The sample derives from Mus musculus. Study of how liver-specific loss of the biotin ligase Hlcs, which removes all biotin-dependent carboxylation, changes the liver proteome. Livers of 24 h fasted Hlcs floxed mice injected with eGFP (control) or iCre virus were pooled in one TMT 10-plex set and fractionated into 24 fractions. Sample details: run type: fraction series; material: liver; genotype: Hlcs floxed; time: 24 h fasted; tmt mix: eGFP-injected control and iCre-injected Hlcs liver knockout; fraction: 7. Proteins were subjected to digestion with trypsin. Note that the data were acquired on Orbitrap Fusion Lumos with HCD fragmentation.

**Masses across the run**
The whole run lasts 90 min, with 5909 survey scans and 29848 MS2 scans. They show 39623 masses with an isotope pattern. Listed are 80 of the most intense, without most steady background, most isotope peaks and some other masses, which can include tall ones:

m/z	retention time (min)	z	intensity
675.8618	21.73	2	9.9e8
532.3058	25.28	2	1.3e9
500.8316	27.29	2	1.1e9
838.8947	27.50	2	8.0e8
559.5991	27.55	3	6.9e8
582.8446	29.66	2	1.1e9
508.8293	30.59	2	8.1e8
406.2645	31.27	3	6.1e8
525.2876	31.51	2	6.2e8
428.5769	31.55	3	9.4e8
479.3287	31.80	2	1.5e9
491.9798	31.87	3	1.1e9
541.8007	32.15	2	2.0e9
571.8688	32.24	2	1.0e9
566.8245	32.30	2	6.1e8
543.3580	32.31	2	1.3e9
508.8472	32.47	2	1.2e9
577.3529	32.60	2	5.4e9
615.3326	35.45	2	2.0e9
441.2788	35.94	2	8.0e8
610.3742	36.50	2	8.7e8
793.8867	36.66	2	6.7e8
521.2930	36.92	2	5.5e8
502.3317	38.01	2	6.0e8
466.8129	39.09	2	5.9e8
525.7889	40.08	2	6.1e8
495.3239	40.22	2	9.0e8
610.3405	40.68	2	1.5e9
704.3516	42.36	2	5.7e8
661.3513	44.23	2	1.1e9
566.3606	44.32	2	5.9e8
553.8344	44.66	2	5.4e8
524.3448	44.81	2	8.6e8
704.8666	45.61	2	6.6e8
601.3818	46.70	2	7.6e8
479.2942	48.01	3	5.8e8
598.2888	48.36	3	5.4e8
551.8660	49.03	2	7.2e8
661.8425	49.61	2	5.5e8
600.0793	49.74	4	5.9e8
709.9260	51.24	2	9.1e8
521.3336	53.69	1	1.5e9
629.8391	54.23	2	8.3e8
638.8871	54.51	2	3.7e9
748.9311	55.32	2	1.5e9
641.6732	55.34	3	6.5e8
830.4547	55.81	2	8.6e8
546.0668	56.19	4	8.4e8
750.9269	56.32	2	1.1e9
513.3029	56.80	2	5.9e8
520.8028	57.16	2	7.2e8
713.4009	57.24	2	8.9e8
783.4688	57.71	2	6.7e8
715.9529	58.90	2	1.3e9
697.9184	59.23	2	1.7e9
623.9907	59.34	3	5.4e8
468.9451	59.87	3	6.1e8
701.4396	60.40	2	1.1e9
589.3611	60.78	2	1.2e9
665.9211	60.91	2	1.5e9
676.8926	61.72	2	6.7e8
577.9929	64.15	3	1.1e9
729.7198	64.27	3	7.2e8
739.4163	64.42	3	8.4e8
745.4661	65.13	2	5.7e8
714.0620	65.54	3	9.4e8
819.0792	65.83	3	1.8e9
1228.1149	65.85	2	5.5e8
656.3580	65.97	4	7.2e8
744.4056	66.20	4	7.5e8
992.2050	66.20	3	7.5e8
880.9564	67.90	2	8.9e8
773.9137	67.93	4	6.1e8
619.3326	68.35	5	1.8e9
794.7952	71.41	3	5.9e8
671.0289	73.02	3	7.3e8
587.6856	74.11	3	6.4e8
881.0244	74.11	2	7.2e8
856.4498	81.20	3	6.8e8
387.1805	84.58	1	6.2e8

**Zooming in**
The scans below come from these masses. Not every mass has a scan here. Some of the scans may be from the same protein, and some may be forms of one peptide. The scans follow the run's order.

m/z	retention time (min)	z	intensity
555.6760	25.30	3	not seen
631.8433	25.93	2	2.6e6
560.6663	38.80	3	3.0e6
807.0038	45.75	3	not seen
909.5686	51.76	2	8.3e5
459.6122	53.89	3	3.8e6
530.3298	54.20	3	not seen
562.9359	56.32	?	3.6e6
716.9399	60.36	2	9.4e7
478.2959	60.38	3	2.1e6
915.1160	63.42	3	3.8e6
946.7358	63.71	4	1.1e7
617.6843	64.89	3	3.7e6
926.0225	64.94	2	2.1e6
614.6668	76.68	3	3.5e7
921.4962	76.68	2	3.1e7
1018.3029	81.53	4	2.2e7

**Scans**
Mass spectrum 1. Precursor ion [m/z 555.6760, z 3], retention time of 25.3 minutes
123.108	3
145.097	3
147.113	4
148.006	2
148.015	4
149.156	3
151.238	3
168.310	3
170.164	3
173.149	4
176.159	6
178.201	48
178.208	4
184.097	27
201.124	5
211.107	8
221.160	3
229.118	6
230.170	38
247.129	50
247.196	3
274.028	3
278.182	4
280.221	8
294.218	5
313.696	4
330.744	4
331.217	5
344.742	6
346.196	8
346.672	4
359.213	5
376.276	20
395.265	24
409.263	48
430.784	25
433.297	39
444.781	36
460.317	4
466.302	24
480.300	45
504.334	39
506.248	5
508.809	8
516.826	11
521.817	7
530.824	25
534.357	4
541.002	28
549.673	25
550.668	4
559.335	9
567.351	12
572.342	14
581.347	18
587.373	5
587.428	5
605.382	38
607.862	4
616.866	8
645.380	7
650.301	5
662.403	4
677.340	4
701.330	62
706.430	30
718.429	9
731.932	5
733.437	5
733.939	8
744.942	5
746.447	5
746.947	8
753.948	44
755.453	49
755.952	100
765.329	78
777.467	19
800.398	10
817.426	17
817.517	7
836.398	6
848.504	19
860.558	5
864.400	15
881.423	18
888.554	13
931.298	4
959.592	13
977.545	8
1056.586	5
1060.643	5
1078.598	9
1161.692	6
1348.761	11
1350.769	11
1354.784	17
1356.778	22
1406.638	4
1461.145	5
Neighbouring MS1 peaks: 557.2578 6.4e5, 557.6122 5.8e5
Best match: [TMT6plex]-K[TMT6plex]TEAATTAGK[TMT6plex], firm, 99%
From: Microtubule-associated protein 4 (Map4, P27546)
Matched peaks:
  230.170 tag ion
  294.218 b1^2+
  344.742 b2^2+
  376.276 y1
  409.263 b3^2+
  433.297 y2
  444.781 b4^2+
  480.300 b5^2+
  504.334 y3
  521.817 b6-H2O^2+
  530.824 b6^2+
  549.673 parent-H2O^3+
  572.342 b7-H2O^2+
  581.347 b7^2+
  587.373 y4-H2O
  587.428 b1
  605.382 y4
  607.862 b8-H2O^2+
  616.866 b8^2+
  645.380 b9^2+
  706.430 y5
  777.467 y6
  817.517 b3
  848.504 y7
  860.558 a4
  888.554 b4
  959.592 b5
  977.545 y8
  1060.643 b6
  1078.598 y9
  1161.692 b7

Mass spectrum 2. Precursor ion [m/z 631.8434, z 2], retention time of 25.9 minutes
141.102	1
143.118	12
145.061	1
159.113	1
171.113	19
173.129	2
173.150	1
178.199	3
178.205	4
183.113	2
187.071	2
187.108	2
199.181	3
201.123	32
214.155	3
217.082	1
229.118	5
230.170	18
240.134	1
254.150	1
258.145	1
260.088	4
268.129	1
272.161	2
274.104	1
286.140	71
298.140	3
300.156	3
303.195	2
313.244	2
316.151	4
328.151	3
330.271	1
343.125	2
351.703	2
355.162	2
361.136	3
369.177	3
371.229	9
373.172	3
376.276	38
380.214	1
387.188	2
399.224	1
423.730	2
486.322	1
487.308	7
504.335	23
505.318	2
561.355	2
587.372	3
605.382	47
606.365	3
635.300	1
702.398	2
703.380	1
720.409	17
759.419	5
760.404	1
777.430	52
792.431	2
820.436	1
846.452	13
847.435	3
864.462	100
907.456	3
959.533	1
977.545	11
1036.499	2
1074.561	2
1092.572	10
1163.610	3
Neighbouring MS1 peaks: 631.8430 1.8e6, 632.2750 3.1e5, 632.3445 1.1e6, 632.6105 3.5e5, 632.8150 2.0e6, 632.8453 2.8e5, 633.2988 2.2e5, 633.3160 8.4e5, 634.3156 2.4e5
Best match: VADISGDTQK[TMT6plex], firm, 99%
From: Staphylococcal nuclease domain-containing protein 1 (Snd1, Q78PY7)
Matched peaks:
  143.118 a2
  145.061 int. SG
  171.113 b2
  173.129 int. IS-CO
  183.113 int. IS-H2O
  187.071 int. AD
  201.123 int. IS
  217.082 int. DT
  229.118 int. DI
  230.170 tag ion
  258.145 a3
  260.088 int. SGD
  268.129 b3-H2O
  274.104 int. GDT
  286.140 b3
  298.140 int. DIS-H2O
  300.156 int. ADI
  316.151 int. DIS
  361.136 int. SGDT
  371.229 a4
  373.172 int. DISG
  376.276 y1
  380.214 y5-H2O^2+
  387.188 int. ADIS
  399.224 b4
  423.730 y6-H2O^2+
  486.322 y2-H2O
  487.308 y2-NH3
  504.335 y2
  587.372 y3-H2O
  605.382 y3
  702.398 y4-H2O
  703.380 y4-NH3
  720.409 y4
  759.419 y5-H2O
  760.404 y5-NH3
  777.430 y5
  846.452 y6-H2O
  847.435 y6-NH3
  864.462 y6
  959.533 y7-H2O
  977.545 y7
  1074.561 y8-H2O
  1092.572 y8
  1163.610 y9

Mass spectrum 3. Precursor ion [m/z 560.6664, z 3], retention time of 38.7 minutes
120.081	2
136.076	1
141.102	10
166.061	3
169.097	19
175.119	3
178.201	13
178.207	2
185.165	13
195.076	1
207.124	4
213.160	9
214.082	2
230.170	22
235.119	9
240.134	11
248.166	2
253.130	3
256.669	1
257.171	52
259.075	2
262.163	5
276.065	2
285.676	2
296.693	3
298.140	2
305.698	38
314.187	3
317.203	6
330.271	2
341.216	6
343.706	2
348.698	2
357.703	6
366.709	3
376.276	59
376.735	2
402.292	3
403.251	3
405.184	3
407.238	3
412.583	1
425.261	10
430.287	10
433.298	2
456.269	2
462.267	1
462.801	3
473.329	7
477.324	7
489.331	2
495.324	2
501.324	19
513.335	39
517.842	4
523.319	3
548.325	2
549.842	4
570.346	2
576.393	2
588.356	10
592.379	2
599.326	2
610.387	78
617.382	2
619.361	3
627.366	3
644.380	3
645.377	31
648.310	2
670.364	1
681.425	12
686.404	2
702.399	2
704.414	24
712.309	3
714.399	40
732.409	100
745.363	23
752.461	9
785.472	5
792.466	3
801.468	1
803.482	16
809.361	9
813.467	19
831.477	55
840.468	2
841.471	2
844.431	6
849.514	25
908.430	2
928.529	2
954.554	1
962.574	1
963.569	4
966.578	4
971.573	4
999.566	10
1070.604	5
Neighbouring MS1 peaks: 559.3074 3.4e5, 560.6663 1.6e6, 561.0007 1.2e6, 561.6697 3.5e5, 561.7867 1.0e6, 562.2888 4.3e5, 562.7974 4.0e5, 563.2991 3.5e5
Best match: [TMT6plex]-SLASGSVPAAPHK[TMT6plex], firm, 99%
From: Microtubule-associated protein 4 (Map4, P27546)
Matched peaks:
  141.102 int. PA-CO
  169.097 int. PA
  207.124 int. PH-CO
  230.170 tag ion
  235.119 int. PH
  240.134 int. PAA
  257.171 y2^2+
  305.698 y3^2+
  317.203 b1
  341.216 y4^2+
  376.276 y1
  376.735 y5^2+
  402.292 a2
  425.261 y6^2+
  430.287 b2
  473.329 a3
  495.324 y2-H2O
  501.324 b3
  513.335 y2
  570.346 b4-H2O
  588.356 b4
  592.379 y3-H2O
  610.387 y3
  617.382 a5
  627.366 b5-H2O
  645.377 b5
  681.425 y4
  704.414 a6
  714.399 b6-H2O
  732.409 b6
  752.461 y5
  803.482 a7
  813.467 b7-H2O
  831.477 b7
  849.514 y6
  928.529 b8
  971.573 a9
  999.566 b9
  1070.604 b10

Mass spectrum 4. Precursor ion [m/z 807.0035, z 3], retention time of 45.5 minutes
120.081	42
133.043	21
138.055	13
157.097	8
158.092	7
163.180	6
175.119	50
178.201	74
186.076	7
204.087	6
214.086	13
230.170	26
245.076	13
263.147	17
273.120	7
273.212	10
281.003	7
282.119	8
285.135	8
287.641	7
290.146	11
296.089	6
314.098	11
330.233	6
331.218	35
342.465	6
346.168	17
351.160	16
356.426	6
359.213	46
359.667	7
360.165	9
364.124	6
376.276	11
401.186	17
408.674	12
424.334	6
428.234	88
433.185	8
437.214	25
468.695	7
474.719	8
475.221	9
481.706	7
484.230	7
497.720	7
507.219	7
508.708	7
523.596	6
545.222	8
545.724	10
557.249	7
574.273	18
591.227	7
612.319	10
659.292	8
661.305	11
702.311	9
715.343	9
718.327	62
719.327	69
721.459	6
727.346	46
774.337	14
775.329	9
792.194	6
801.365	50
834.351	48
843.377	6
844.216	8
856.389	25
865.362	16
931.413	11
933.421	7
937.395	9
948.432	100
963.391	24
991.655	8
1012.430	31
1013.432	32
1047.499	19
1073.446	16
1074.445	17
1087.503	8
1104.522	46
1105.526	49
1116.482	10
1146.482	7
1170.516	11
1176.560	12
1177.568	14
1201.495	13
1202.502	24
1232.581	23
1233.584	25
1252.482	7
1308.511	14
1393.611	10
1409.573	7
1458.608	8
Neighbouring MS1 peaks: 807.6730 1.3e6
Best match: [TMT6plex]-EC[Carbamidomethyl]P[Oxidation]SDEC[Carbamidomethyl]GAGVFM[Oxidation]GSHFDR, fair, 75%
From: Ubiquitin-ribosomal protein eS31 fusion protein (Rps27a, P62983), if the peptide is right
Matched peaks:
  120.081 F immonium
  133.043 C(cam) immonium
  158.092 y1-NH3
  175.119 y1
  230.170 tag ion
  273.120 y2-NH3
  282.119 int. GSH
  287.641 y4^2+
  290.146 y2
  331.218 a1
  359.213 b1
  359.667 y6^2+
  401.186 y7-CH4SO^2+
  433.185 y7^2+
  437.214 y3
  557.249 y4-NH3
  574.273 y4
  661.305 y5
  718.327 y6
  719.327 b4
  801.365 y7-CH4SO
  834.351 b5
  865.362 y7
  948.432 y8-CH4SO
  963.391 b6
  1012.430 y8
  1013.432 y8 M+1
  1047.499 y9-CH4SO
  1104.522 y10-CH4SO
  1105.526 y10-CH4SO M+1
  1232.581 y12-CH4SO
  1233.584 y12-CH4SO M+1
  1308.511 b10

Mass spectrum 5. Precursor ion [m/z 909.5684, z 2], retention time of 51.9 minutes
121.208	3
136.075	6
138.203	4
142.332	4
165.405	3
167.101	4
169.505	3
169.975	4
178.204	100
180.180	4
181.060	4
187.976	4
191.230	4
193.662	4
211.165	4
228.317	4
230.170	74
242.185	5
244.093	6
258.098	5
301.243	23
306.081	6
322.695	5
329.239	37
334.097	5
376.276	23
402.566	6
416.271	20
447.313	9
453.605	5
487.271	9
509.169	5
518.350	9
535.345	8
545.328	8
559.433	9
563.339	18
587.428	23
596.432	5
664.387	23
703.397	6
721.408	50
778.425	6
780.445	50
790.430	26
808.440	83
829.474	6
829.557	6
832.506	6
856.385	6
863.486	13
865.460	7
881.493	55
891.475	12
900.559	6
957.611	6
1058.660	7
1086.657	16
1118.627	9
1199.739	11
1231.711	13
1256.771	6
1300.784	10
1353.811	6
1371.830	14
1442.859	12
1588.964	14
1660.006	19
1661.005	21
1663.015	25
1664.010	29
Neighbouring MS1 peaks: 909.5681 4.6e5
Best match: [TMT6plex]-K[TMT6plex]IEQELTAAK[TMT6plex], firm, 99%
From: Charged multivesicular body protein 4b (Chmp4b, Q9D8B3)
Matched peaks:
  230.170 tag ion
  376.276 y1
  447.313 y2
  518.350 y3
  559.433 a1
  587.428 b1
  829.557 b3
  900.559 parent-H2O^2+
  957.611 b4
  1058.660 a5
  1086.657 b5
  1118.627 y8
  1199.739 b6
  1231.711 y9
  1300.784 b7
  1353.811 b8-H2O
  1371.830 b8
  1442.859 b9

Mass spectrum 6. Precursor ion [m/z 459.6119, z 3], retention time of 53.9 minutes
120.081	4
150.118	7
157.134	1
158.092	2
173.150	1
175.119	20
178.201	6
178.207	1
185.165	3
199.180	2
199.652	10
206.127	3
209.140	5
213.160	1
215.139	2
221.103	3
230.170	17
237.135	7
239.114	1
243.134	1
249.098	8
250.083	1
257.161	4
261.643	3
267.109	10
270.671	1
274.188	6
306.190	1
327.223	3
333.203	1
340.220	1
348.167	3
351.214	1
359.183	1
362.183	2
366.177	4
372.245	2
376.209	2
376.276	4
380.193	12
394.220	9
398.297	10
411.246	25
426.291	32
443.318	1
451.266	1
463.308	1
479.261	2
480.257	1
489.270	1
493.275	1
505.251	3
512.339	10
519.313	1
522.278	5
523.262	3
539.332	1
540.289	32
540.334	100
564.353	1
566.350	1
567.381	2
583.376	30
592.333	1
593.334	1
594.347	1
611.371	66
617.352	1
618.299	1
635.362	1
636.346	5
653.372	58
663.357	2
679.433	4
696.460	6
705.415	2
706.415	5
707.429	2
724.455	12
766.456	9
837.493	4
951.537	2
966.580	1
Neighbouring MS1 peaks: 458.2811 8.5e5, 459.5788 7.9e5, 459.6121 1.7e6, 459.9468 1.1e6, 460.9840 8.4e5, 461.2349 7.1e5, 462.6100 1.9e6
Best match: [TMT6plex]-PVNAIIEHVR, firm, 99%
From: Staphylococcal nuclease domain-containing protein 1 (Snd1, Q78PY7)
Matched peaks:
  158.092 y1-NH3
  175.119 y1
  206.127 y3^2+
  209.140 int. HV-CO
  215.139 int. IE-CO
  230.170 tag ion
  237.135 int. HV
  239.114 int. EH-CO
  243.134 int. IE
  249.098 int. EH-H2O
  257.161 y2-NH3
  261.643 y4-H2O^2+
  267.109 int. EH
  274.188 y2
  327.223 b1
  348.167 int. EHV-H2O
  362.183 int. IEH-H2O
  366.177 int. EHV
  380.193 int. IEH
  394.220 y3-NH3
  398.297 a2
  411.246 y3
  426.291 b2
  479.261 int. IEHV
  493.275 int. IIEH
  512.339 a3
  522.278 y4-H2O
  523.262 y4-NH3
  540.289 y4
  540.334 b3
  583.376 a4
  594.347 b4-NH3
  611.371 b4
  635.362 y5-H2O
  636.346 y5-NH3
  653.372 y5
  696.460 a5
  707.429 b5-NH3
  724.455 b5
  766.456 y6
  837.493 y7
  951.537 y8
  966.580 b7

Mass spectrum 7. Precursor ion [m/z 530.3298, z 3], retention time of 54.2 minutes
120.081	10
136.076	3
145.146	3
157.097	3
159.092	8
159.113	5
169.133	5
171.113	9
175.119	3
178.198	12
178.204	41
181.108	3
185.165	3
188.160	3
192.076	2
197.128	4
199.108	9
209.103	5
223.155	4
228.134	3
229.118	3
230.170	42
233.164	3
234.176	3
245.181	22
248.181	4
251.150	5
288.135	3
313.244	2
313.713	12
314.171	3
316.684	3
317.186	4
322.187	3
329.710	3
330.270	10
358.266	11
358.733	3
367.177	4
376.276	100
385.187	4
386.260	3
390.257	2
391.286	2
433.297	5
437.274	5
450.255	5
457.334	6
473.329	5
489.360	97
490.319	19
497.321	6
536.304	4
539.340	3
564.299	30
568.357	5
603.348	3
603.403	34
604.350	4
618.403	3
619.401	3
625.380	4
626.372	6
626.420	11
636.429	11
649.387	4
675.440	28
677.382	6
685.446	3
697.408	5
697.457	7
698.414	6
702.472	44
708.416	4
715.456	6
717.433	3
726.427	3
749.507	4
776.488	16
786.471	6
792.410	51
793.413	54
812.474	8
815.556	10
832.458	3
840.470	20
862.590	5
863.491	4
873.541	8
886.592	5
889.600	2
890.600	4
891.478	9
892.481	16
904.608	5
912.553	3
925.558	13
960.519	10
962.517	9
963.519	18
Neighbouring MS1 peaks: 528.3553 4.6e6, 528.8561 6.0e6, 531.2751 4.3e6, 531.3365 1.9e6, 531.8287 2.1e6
Best match: RQIVAGTNLFIK[TMT6plex], firm, 99%
From: Cystatin-B (Cstb, Q62426)
Matched peaks:
  120.081 F immonium
  228.134 int. VAG
  230.170 tag ion
  245.181 y2^2+
  358.266 y1-H2O
  376.276 y1
  489.360 y2
  497.321 b4
  568.357 b5
  619.401 y3-NH3
  625.380 b6
  636.429 y3
  708.416 b7-H2O
  726.427 b7
  749.507 y4
  812.474 a8
  840.470 b8

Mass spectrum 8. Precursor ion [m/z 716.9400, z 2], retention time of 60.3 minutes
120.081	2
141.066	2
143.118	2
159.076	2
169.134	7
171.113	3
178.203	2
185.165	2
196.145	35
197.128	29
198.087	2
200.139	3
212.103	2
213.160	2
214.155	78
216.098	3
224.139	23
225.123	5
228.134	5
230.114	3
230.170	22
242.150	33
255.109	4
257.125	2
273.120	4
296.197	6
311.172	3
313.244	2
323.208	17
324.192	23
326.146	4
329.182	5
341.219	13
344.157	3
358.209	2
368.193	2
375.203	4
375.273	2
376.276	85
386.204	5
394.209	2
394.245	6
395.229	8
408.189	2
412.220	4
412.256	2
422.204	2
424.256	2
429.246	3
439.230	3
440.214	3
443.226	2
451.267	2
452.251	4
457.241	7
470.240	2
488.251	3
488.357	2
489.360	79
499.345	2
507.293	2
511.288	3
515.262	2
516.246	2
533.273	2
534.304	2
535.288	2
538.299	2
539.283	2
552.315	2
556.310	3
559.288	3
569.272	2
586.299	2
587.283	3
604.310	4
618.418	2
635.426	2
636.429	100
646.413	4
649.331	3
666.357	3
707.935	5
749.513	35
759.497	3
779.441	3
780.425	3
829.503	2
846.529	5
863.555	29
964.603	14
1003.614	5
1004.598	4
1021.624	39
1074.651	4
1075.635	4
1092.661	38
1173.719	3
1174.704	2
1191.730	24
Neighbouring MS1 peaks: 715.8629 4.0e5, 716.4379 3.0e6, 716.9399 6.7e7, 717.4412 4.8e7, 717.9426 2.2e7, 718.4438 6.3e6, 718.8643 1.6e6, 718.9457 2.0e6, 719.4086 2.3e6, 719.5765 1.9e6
Relative to scan 7, the neutral mass is about 156.10 Da lighter. The peaks in common include that scan's y1, y2, y3 and y4. Moved by the same mass: that scan's b4 to 341.219 (b3 here), b5 to 412.256 (b4 here).
Best match: QIVAGTNLFIK[TMT6plex], firm, 99%
From: Cystatin-B (Cstb, Q62426)
Matched peaks:
  120.081 F immonium
  141.066 int. GT-H2O
  143.118 int. VA-CO
  159.076 int. GT
  171.113 int. VA
  185.165 int. IV-CO
  198.087 int. TN-H2O
  200.139 int. NL-CO
  212.103 int. AGT-H2O
  213.160 int. IV
  214.155 a2
  216.098 int. TN
  224.139 b2-H2O
  225.123 b2-NH3
  228.134 int. NL
  230.114 int. AGT
  230.170 tag ion
  242.150 b2
  255.109 int. GTN-H2O
  273.120 int. GTN
  311.172 int. TNL-H2O
  323.208 b3-H2O
  324.192 b3-NH3
  329.182 int. TNL
  341.219 b3
  344.157 int. AGTN
  375.203 int. NLF
  376.276 y1
  386.204 int. GTNL
  394.245 b4-H2O
  395.229 b4-NH3
  412.256 b4
  451.267 b5-H2O
  452.251 b5-NH3
  489.360 y2
  552.315 b6-H2O
  618.418 y3-H2O
  636.429 y3
  666.357 b7-H2O
  707.935 parent-H2O^2+
  749.513 y4
  779.441 b8-H2O
  780.425 b8-NH3
  846.529 y5-NH3
  863.555 y5
  964.603 y6
  1003.614 y7-H2O
  1004.598 y7-NH3
  1021.624 y7
  1074.651 y8-H2O
  1075.635 y8-NH3
  1092.661 y8
  1173.719 y9-H2O
  1174.704 y9-NH3
  1191.730 y9

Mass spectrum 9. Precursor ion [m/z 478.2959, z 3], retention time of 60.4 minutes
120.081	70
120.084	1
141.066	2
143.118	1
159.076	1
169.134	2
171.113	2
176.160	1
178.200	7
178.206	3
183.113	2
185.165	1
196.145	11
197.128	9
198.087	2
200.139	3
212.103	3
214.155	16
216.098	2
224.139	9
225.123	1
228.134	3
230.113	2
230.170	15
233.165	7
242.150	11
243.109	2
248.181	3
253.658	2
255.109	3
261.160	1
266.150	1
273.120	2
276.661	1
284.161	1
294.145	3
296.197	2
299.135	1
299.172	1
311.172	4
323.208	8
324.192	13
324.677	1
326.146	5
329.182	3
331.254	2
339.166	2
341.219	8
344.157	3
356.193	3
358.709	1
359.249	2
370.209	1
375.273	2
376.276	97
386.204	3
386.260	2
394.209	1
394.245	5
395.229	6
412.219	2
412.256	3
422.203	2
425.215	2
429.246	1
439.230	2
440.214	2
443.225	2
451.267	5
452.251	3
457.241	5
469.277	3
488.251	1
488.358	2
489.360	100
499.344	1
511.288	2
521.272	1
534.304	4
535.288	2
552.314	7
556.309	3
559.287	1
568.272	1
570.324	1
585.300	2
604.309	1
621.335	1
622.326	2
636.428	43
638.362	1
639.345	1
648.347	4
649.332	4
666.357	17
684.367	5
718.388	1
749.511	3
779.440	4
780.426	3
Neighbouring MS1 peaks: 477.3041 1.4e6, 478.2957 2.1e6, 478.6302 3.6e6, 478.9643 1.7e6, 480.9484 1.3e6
Same neutral mass as scan 8, in a different charge state and at about the same time. The peaks in common include scan 8's b2, b3, b4, y1, y2, y3 and y4.
Best match: QIVAGTNLFIK[TMT6plex], firm, 99%
From: Cystatin-B (Cstb, Q62426)
Matched peaks:
  120.081 F immonium
  141.066 int. GT-H2O
  143.118 int. VA-CO
  159.076 int. GT
  171.113 int. VA
  198.087 int. TN-H2O
  200.139 int. NL-CO
  212.103 int. AGT-H2O
  214.155 a2
  216.098 int. TN
  224.139 b2-H2O
  225.123 b2-NH3
  228.134 int. NL
  230.113 int. AGT
  230.170 tag ion
  233.165 int. LF-CO
  242.150 b2
  255.109 int. GTN-H2O
  261.160 int. LF
  273.120 int. GTN
  311.172 int. TNL-H2O
  323.208 b3-H2O
  324.192 b3-NH3
  329.182 int. TNL
  341.219 b3
  344.157 int. AGTN
  359.249 y1-NH3
  376.276 y1
  386.204 int. GTNL
  394.245 b4-H2O
  395.229 b4-NH3
  412.256 b4
  451.267 b5-H2O
  452.251 b5-NH3
  469.277 b5
  489.360 y2
  552.314 b6-H2O
  570.324 b6
  636.428 y3
  666.357 b7-H2O
  684.367 b7
  749.511 y4
  779.440 b8-H2O
  780.426 b8-NH3

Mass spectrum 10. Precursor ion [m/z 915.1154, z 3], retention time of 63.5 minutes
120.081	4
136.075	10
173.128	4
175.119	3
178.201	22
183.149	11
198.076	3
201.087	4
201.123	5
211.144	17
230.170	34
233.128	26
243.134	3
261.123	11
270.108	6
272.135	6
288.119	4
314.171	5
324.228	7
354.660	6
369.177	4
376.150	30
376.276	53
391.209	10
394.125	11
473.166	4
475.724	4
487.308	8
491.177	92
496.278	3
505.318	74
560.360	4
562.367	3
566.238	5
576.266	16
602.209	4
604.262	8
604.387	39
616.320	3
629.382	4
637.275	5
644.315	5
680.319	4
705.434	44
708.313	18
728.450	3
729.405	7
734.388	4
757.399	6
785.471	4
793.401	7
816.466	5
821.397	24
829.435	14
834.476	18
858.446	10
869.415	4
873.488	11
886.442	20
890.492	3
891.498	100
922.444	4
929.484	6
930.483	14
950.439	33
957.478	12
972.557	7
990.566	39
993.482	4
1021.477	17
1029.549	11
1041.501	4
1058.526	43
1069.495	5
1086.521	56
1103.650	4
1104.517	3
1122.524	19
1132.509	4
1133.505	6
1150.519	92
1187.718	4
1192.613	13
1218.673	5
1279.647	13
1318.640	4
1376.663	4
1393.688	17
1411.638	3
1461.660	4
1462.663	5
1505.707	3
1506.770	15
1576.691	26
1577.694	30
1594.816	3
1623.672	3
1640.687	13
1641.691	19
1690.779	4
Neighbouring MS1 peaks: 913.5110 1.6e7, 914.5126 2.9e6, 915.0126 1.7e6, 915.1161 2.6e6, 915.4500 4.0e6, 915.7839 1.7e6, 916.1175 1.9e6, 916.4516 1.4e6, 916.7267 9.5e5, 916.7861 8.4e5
Best match: RDFM[Oxidation]AALEAEPYDDIVGETVEK[TMT6plex], firm, 99%
From: Microtubule-associated protein 4 (Map4, P27546)
Matched peaks:
  120.081 F immonium
  136.075 Y immonium
  173.128 int. TV-CO
  201.087 int. EA
  201.123 int. TV
  230.170 tag ion
  233.128 int. PY-CO
  243.134 int. LE
  261.123 int. PY
  270.108 int. GET-H2O
  272.135 b2
  288.119 int. GET
  314.171 int. ALE
  354.660 b6^2+
  376.150 int. PYD
  376.276 y1
  391.209 a3
  394.125 int. YDD
  475.724 b8^2+
  487.308 y2-H2O
  491.177 int. PYDD
  505.318 y2
  566.238 b4
  604.262 int. PYDDI
  604.387 y3
  637.275 b5
  644.315 b6-CH4SO
  680.319 a6
  705.434 y4
  708.313 b6
  757.399 b7-CH4SO
  793.401 a7
  816.466 y5-H2O
  821.397 b7
  834.476 y5
  873.488 y6-H2O
  886.442 b8-CH4SO
  891.498 y6
  922.444 a8
  950.439 b8
  957.478 b9-CH4SO
  972.557 y7-H2O
  990.566 y7
  993.482 a9
  1021.477 b9
  1086.521 b10-CH4SO
  1103.650 y8
  1122.524 a10
  1132.509 b10-H2O
  1150.519 b10
  1218.673 y9
  1461.660 b13-CH4SO
  1462.663 b13-CH4SO M+1
  1576.691 b14-CH4SO
  1577.694 b14-CH4SO M+1
  1623.672 b14-NH3
  1640.687 b14
  1641.691 b14 M+1

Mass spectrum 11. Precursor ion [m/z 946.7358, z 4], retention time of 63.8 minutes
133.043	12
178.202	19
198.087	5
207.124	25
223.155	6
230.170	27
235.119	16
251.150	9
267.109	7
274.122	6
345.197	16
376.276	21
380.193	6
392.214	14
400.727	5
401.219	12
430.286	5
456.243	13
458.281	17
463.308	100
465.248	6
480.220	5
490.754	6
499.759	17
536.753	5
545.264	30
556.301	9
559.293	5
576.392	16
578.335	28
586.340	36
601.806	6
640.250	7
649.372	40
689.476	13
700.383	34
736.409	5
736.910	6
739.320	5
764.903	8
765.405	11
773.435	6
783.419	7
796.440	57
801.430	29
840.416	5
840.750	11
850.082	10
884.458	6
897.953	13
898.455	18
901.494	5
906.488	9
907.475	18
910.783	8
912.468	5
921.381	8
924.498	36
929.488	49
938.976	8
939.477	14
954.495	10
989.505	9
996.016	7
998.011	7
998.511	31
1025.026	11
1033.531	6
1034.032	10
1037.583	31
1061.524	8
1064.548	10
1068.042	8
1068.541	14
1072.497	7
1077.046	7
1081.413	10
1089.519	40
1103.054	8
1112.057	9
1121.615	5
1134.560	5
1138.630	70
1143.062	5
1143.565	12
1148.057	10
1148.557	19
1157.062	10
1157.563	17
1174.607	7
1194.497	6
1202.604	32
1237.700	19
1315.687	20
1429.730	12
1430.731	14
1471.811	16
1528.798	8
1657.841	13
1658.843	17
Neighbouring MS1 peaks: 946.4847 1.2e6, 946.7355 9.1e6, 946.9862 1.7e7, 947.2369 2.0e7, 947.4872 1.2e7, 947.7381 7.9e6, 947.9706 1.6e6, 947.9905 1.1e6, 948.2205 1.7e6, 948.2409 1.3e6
Best match: [TMT6plex]-DIQNTQC[Carbamidomethyl]LLNVEHLSASC[Carbamidomethyl]PHVTLQFADSK[TMT6plex], firm, 99%
From: Staphylococcal nuclease domain-containing protein 1 (Snd1, Q78PY7)
Matched peaks:
  133.043 C(cam) immonium
  207.124 int. PH-CO
  223.155 y2-H2O^2+
  230.170 tag ion
  235.119 int. PH
  251.150 int. HL
  267.109 int. EH
  274.122 int. C[Carbamidomethyl]L
  345.197 b1
  376.276 y1
  380.193 int. EHL
  430.286 a2
  456.243 int. LNVE
  458.281 b2
  463.308 y2
  480.220 int. NVEH
  578.335 y3
  586.340 b3
  649.372 y4
  700.383 b4
  736.409 y11^2+
  736.910 y11^2+ M+1
  773.435 a5
  783.419 b5-H2O
  796.440 y5
  801.430 b5
  897.953 b13^2+
  898.455 b13^2+ M+1
  901.494 a6
  906.488 y6-H2O
  907.475 y6-NH3
  912.468 b6-NH3
  924.498 y6
  929.488 b6
  938.976 y15^2+
  939.477 y15^2+ M+1
  954.495 b14^2+
  989.505 b15-NH3^2+
  998.011 b15^2+
  1025.026 b16-NH3^2+
  1033.531 b16^2+
  1034.032 b16^2+ M+1
  1037.583 y7
  1061.524 a7
  1068.042 b17-H2O^2+
  1068.541 b17-NH3^2+
  1072.497 b7-NH3
  1077.046 b17^2+
  1089.519 b7
  1138.630 y8
  1148.057 b18-H2O^2+
  1148.557 b18-NH3^2+
  1157.062 b18^2+
  1157.563 b18^2+ M+1
  1174.607 a8
  1202.604 b8
  1237.700 y9
  1315.687 b9
  1429.730 b10
  1430.731 b10 M+1
  1471.811 y11
  1528.798 b11
  1657.841 b12
  1658.843 b12 M+1

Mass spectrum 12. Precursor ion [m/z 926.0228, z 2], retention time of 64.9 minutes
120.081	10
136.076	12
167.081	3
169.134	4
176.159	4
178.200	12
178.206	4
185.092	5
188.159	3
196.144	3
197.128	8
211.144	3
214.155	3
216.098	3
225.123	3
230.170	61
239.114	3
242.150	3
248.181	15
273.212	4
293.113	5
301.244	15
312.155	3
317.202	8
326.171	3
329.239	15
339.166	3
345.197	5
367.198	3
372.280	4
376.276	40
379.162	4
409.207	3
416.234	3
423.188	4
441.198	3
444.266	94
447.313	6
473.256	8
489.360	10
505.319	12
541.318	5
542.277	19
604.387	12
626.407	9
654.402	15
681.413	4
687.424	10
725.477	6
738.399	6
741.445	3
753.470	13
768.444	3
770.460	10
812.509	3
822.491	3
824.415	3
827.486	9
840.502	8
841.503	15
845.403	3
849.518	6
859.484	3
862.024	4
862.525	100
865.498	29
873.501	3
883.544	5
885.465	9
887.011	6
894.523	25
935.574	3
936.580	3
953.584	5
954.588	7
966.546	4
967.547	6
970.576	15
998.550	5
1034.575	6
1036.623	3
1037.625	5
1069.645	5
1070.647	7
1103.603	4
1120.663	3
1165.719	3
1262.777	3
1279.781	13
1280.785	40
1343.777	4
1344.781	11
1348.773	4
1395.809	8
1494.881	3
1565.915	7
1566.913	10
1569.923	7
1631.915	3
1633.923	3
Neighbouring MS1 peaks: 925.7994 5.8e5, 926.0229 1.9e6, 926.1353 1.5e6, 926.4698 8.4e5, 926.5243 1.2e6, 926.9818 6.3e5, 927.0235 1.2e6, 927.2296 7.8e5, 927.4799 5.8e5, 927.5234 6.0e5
Best match: [TMT6plex]-VDPLVSLM[Oxidation]M[Oxidation]VEK[TMT6plex], firm, 99%
From: 26S proteasome regulatory subunit 8 (Psmc5, P62196)
Matched peaks:
  230.170 tag ion
  301.244 a1
  326.171 int. DPL
  329.239 b1
  376.276 y1
  444.266 b2
  505.319 y2
  541.318 b3
  604.387 y3
  626.407 a4
  654.402 b4
  687.424 y4-CH4SO
  725.477 a5
  753.470 b5
  812.509 a6
  822.491 b6-H2O
  840.502 b6
  935.574 b7-H2O
  936.580 b7-H2O M+1
  953.584 b7
  1034.575 y7-CH4SO
  1036.623 b8-CH4SO
  1343.777 y10-CH4SO

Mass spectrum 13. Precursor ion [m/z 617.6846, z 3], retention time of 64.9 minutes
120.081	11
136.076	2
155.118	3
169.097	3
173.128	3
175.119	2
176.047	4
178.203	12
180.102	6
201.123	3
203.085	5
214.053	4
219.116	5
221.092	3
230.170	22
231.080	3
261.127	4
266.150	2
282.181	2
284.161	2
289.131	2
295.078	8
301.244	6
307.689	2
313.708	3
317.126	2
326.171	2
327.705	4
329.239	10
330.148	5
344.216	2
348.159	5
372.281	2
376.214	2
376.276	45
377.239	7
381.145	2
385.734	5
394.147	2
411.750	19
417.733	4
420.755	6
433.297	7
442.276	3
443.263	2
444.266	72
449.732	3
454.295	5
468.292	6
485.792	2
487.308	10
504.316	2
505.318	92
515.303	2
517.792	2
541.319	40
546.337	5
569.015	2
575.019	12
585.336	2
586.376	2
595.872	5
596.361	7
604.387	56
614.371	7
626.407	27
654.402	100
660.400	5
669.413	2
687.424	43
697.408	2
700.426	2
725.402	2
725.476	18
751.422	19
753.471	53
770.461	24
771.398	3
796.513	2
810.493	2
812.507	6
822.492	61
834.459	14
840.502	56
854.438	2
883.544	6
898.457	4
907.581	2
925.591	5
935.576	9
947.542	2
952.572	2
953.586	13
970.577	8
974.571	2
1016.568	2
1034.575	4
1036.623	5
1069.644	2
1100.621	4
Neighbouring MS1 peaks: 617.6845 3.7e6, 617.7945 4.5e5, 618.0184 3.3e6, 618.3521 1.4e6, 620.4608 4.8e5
Same neutral mass as scan 12, in a different charge state and at about the same time. Shared peaks include that scan's b3, b4, b5, b6, b7, y1, y2 and y3.
Best match: [TMT6plex]-VDPLVSLM[Oxidation]M[Oxidation]VEK[TMT6plex], firm, 99%
From: 26S proteasome regulatory subunit 8 (Psmc5, P62196)
Matched peaks:
  173.128 int. SL-CO
  201.123 int. SL
  230.170 tag ion
  261.127 int. LM[Oxidation]
  295.078 int. M[Oxidation]M[Oxidation]
  301.244 a1
  326.171 int. DPL
  329.239 b1
  330.148 int. SLM[Oxidation]-H2O
  344.216 y4-CH4SO^2+
  348.159 int. SLM[Oxidation]
  376.214 y4^2+
  376.276 y1
  394.147 int. M[Oxidation]M[Oxidation]V
  417.733 y5-CH4SO^2+
  444.266 b2
  449.732 y5^2+
  487.308 y2-H2O
  505.318 y2
  541.319 b3
  586.376 y3-H2O
  604.387 y3
  626.407 a4
  654.402 b4
  687.424 y4-CH4SO
  725.476 a5
  751.422 y4
  753.471 b5
  812.507 a6
  822.492 b6-H2O
  834.459 y5-CH4SO
  840.502 b6
  898.457 y5
  925.591 a7
  935.576 b7-H2O
  947.542 y6-CH4SO
  953.586 b7
  1034.575 y7-CH4SO
  1036.623 b8-CH4SO
  1100.621 b8

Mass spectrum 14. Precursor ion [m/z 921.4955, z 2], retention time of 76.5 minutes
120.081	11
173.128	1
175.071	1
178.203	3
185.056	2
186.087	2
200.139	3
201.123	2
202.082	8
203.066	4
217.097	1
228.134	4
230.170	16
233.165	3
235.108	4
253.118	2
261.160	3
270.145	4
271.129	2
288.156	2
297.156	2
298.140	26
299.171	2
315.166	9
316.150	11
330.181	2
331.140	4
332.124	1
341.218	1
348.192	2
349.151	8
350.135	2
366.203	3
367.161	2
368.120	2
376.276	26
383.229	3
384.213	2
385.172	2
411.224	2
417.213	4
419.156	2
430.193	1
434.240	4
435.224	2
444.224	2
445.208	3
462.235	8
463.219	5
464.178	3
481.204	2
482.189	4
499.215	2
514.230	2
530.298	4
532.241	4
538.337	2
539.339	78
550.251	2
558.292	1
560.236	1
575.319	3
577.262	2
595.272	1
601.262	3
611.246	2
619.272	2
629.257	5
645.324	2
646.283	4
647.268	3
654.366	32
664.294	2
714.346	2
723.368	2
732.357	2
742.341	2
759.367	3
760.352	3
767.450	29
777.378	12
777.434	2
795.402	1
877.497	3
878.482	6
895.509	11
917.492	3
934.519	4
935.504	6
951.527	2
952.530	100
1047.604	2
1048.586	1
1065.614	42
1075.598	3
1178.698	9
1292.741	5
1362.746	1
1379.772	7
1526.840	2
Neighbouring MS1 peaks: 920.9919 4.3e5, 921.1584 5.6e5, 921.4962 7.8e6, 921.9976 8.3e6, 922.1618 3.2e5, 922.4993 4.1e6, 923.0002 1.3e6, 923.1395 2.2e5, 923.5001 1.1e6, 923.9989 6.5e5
Best match: DSIFSNLIGQLDYK[TMT6plex], firm, 99%
From: Trifunctional enzyme subunit alpha, mitochondrial (Hadha, Q8BMS1)
Matched peaks:
  120.081 F immonium
  173.128 int. SI-CO
  175.071 a2
  185.056 b2-H2O
  186.087 int. GQ
  200.139 int. NL-CO
  201.123 int. SI
  202.082 int. SN
  203.066 b2
  217.097 int. FS-H2O
  228.134 int. NL
  230.170 tag ion
  233.165 int. IF-CO
  235.108 int. FS
  261.160 int. IF
  288.156 a3
  297.156 int. SNL-H2O
  298.140 b3-H2O
  299.171 int. IGQ
  315.166 int. SNL
  316.150 b3
  330.181 int. SIF-H2O
  331.140 int. FSN-H2O
  341.218 int. NLI
  348.192 int. SIF
  349.151 int. FSN
  376.276 y1
  435.224 a4
  445.208 b4-H2O
  462.235 int. IFSN
  463.219 b4
  532.241 b5-H2O
  539.339 y2
  550.251 b5
  646.283 b6-H2O
  647.268 b6-NH3
  654.366 y3
  664.294 b6
  759.367 b7-H2O
  760.352 b7-NH3
  767.450 y4
  777.378 b7
  877.497 y5-H2O
  878.482 y5-NH3
  895.509 y5
  934.519 y6-H2O
  935.504 y6-NH3
  952.530 y6
  1047.604 y7-H2O
  1048.586 y7-NH3
  1065.614 y7
  1178.698 y8
  1292.741 y9
  1362.746 y10-NH3
  1379.772 y10
  1526.840 y11

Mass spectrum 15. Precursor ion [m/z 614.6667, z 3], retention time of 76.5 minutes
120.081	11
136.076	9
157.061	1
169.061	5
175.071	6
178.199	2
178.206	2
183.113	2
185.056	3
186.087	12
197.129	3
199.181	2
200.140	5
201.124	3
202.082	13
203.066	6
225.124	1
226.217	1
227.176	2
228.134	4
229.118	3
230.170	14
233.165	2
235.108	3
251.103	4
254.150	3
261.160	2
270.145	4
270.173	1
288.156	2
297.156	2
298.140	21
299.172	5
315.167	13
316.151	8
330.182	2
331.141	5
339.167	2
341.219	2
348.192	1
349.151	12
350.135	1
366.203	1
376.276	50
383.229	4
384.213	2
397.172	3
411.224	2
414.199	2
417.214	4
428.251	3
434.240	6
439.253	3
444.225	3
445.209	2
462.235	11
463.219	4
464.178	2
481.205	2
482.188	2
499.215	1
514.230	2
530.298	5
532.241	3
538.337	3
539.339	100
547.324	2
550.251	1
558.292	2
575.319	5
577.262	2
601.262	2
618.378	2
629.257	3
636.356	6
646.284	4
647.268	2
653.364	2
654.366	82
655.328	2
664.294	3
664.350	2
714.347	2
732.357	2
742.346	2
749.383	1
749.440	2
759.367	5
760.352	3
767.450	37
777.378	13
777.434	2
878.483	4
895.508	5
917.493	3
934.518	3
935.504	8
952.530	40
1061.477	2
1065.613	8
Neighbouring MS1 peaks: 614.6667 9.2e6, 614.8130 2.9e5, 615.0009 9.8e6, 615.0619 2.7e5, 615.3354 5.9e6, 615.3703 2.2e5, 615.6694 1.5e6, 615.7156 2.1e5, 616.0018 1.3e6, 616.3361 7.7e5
The same neutral mass as scan 14, in a different charge state and at about the same time. Recurring here: scan 14's b7, y1, y2, y3, y4, y5, y6 and y7.
Best match: DSIFSNLIGQLDYK[TMT6plex], firm, 99%
From: Trifunctional enzyme subunit alpha, mitochondrial (Hadha, Q8BMS1)
Matched peaks:
  120.081 F immonium
  136.076 Y immonium
  175.071 a2
  183.113 int. SI-H2O
  185.056 b2-H2O
  186.087 int. GQ
  199.181 int. LI-CO
  200.140 int. NL-CO
  201.124 int. SI
  202.082 int. SN
  203.066 b2
  227.176 int. LI
  228.134 int. NL
  229.118 int. LD
  230.170 tag ion
  233.165 int. IF-CO
  235.108 int. FS
  261.160 int. IF
  270.173 y2^2+
  288.156 a3
  297.156 int. SNL-H2O
  298.140 b3-H2O
  299.172 int. IGQ
  315.167 int. SNL
  316.151 b3
  330.182 int. SIF-H2O
  331.141 int. FSN-H2O
  341.219 int. NLI
  348.192 int. SIF
  349.151 int. FSN
  376.276 y1
  414.199 int. GQLD
  428.251 int. SNLI
  439.253 y5-H2O^2+
  445.209 b4-H2O
  462.235 int. IFSN
  463.219 b4
  532.241 b5-H2O
  539.339 y2
  550.251 b5
  636.356 y3-H2O
  646.284 b6-H2O
  647.268 b6-NH3
  654.366 y3
  664.294 b6
  749.383 a7
  749.440 y4-H2O
  759.367 b7-H2O
  760.352 b7-NH3
  767.450 y4
  777.378 b7
  878.483 y5-NH3
  895.508 y5
  934.518 y6-H2O
  935.504 y6-NH3
  952.530 y6
  1065.613 y7

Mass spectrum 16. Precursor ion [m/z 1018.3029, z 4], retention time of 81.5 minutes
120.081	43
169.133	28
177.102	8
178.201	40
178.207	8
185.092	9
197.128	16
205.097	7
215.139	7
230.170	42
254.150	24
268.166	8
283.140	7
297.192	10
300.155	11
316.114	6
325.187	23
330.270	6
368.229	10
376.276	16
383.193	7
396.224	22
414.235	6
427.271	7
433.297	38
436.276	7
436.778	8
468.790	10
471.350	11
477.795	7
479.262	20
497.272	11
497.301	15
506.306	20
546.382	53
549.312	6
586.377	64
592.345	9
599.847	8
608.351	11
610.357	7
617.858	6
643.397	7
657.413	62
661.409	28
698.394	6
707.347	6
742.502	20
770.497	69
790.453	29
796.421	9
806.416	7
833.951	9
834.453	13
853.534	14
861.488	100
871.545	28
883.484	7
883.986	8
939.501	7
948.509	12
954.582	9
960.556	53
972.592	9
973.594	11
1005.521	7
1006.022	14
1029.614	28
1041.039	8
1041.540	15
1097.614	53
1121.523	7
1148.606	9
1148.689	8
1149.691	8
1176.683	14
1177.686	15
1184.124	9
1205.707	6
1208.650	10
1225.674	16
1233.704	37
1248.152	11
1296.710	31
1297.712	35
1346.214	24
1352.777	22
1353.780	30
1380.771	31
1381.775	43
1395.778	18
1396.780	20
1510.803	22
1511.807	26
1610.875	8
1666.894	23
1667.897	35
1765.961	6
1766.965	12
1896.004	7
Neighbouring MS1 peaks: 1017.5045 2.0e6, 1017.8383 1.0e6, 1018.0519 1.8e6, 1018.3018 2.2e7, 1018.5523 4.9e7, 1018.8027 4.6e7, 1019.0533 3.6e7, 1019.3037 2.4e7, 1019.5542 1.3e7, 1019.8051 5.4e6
Best match: K[TMT6plex]LDALTTGFGFPVGAATLADEVGVDVAQHVAEDLGK[TMT6plex], firm, 99%
From: Trifunctional enzyme subunit alpha, mitochondrial (Hadha, Q8BMS1)
Matched peaks:
  120.081 F immonium
  169.133 int. PV-CO
  177.102 int. GF-CO
  197.128 int. PV
  205.097 int. GF
  215.139 int. LT
  230.170 tag ion
  254.150 int. PVG
  300.155 int. LDA
  316.114 int. ADE
  325.187 int. PVGA
  330.270 a1
  376.276 y1
  396.224 int. PVGAA
  427.271 b6-H2O^2+
  433.297 y2
  436.276 b6^2+
  471.350 b2
  477.795 b7-H2O^2+
  497.272 int. PVGAAT
  506.306 b8-H2O^2+
  546.382 y3
  549.312 y8^2+
  586.377 b3
  608.351 b10-H2O^2+
  643.397 y4-H2O
  657.413 b4
  661.409 y4
  698.394 y11^2+
  742.502 a5
  770.497 b5
  790.453 y5
  833.951 y14^2+
  834.453 y14^2+ M+1
  853.534 b6-H2O
  861.488 y6
  871.545 b6
  883.484 y15^2+
  883.986 y15^2+ M+1
  939.501 y16-NH3^2+
  954.582 b7-H2O
  960.556 y7
  972.592 b7
  973.594 b7 M+1
  1005.521 y17^2+
  1006.022 y17^2+ M+1
  1029.614 b8
  1041.039 y18^2+
  1041.540 y18^2+ M+1
  1097.614 y8
  1148.689 a9
  1149.691 a9 M+1
  1176.683 b9
  1177.686 b9 M+1
  1205.707 a10
  1208.650 y9-NH3
  1225.674 y9
  1233.704 b10
  1296.710 y10
  1297.712 y10 M+1
  1352.777 a11
  1353.780 a11 M+1
  1380.771 b11
  1381.775 b11 M+1
  1395.778 y11
  1396.780 y11 M+1
  1510.803 y12
  1511.807 y12 M+1
  1666.894 y14
  1667.897 y14 M+1
  1765.961 y15
  1766.965 y15 M+1

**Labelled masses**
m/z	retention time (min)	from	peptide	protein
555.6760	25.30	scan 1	[TMT6plex]-K[TMT6plex]TEAATTAGK[TMT6plex]	Map4
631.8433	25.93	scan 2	VADISGDTQK[TMT6plex]	Snd1
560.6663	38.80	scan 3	[TMT6plex]-SLASGSVPAAPHK[TMT6plex]	Map4
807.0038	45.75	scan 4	[TMT6plex]-EC[Carbamidomethyl]P[Oxidation]SDEC[Carbamidomethyl]GAGVFM[Oxidation]GSHFDR (uncertain)	Rps27a, if the peptide is right
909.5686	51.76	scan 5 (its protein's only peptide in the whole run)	[TMT6plex]-K[TMT6plex]IEQELTAAK[TMT6plex]	Chmp4b (rests on one peptide)
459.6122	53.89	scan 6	[TMT6plex]-PVNAIIEHVR	Snd1
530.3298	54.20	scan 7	RQIVAGTNLFIK[TMT6plex]	Cstb
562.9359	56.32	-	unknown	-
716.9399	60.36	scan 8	QIVAGTNLFIK[TMT6plex]	Cstb
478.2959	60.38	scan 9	QIVAGTNLFIK[TMT6plex]	Cstb
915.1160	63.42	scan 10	RDFM[Oxidation]AALEAEPYDDIVGETVEK[TMT6plex]	Map4
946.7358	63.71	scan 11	[TMT6plex]-DIQNTQC[Carbamidomethyl]LLNVEHLSASC[Carbamidomethyl]PHVTLQFADSK[TMT6plex]	Snd1
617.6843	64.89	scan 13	[TMT6plex]-VDPLVSLM[Oxidation]M[Oxidation]VEK[TMT6plex]	Psmc5
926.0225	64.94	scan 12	[TMT6plex]-VDPLVSLM[Oxidation]M[Oxidation]VEK[TMT6plex]	Psmc5
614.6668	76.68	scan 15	DSIFSNLIGQLDYK[TMT6plex]	Hadha
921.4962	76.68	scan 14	DSIFSNLIGQLDYK[TMT6plex]	Hadha
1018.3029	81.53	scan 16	K[TMT6plex]LDALTTGFGFPVGAATLADEVGVDVAQHVAEDLGK[TMT6plex]	Hadha

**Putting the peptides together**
- Scans 1, 3 and 10: 3 peptides of Microtubule-associated protein 4 (Map4, P27546). These scans cover residues 23-44, 713-725 and 932-941 of its 1125 residues.
- Scans 2, 6 and 11: 3 peptides of Staphylococcal nuclease domain-containing protein 1 (Snd1, Q78PY7). These scans cover residues 194-203, 504-513 and 820-848 of its 910 residues.
- Scans 7, 8 and 9: 2 peptides of Cystatin-B (Cstb, Q62426). These scans cover residues 45-56 of its 98 residues.
- Scans 14, 15 and 16: 2 peptides of Trifunctional enzyme subunit alpha, mitochondrial (Hadha, Q8BMS1). These scans cover residues 423-436 and 570-605 of its 763 residues.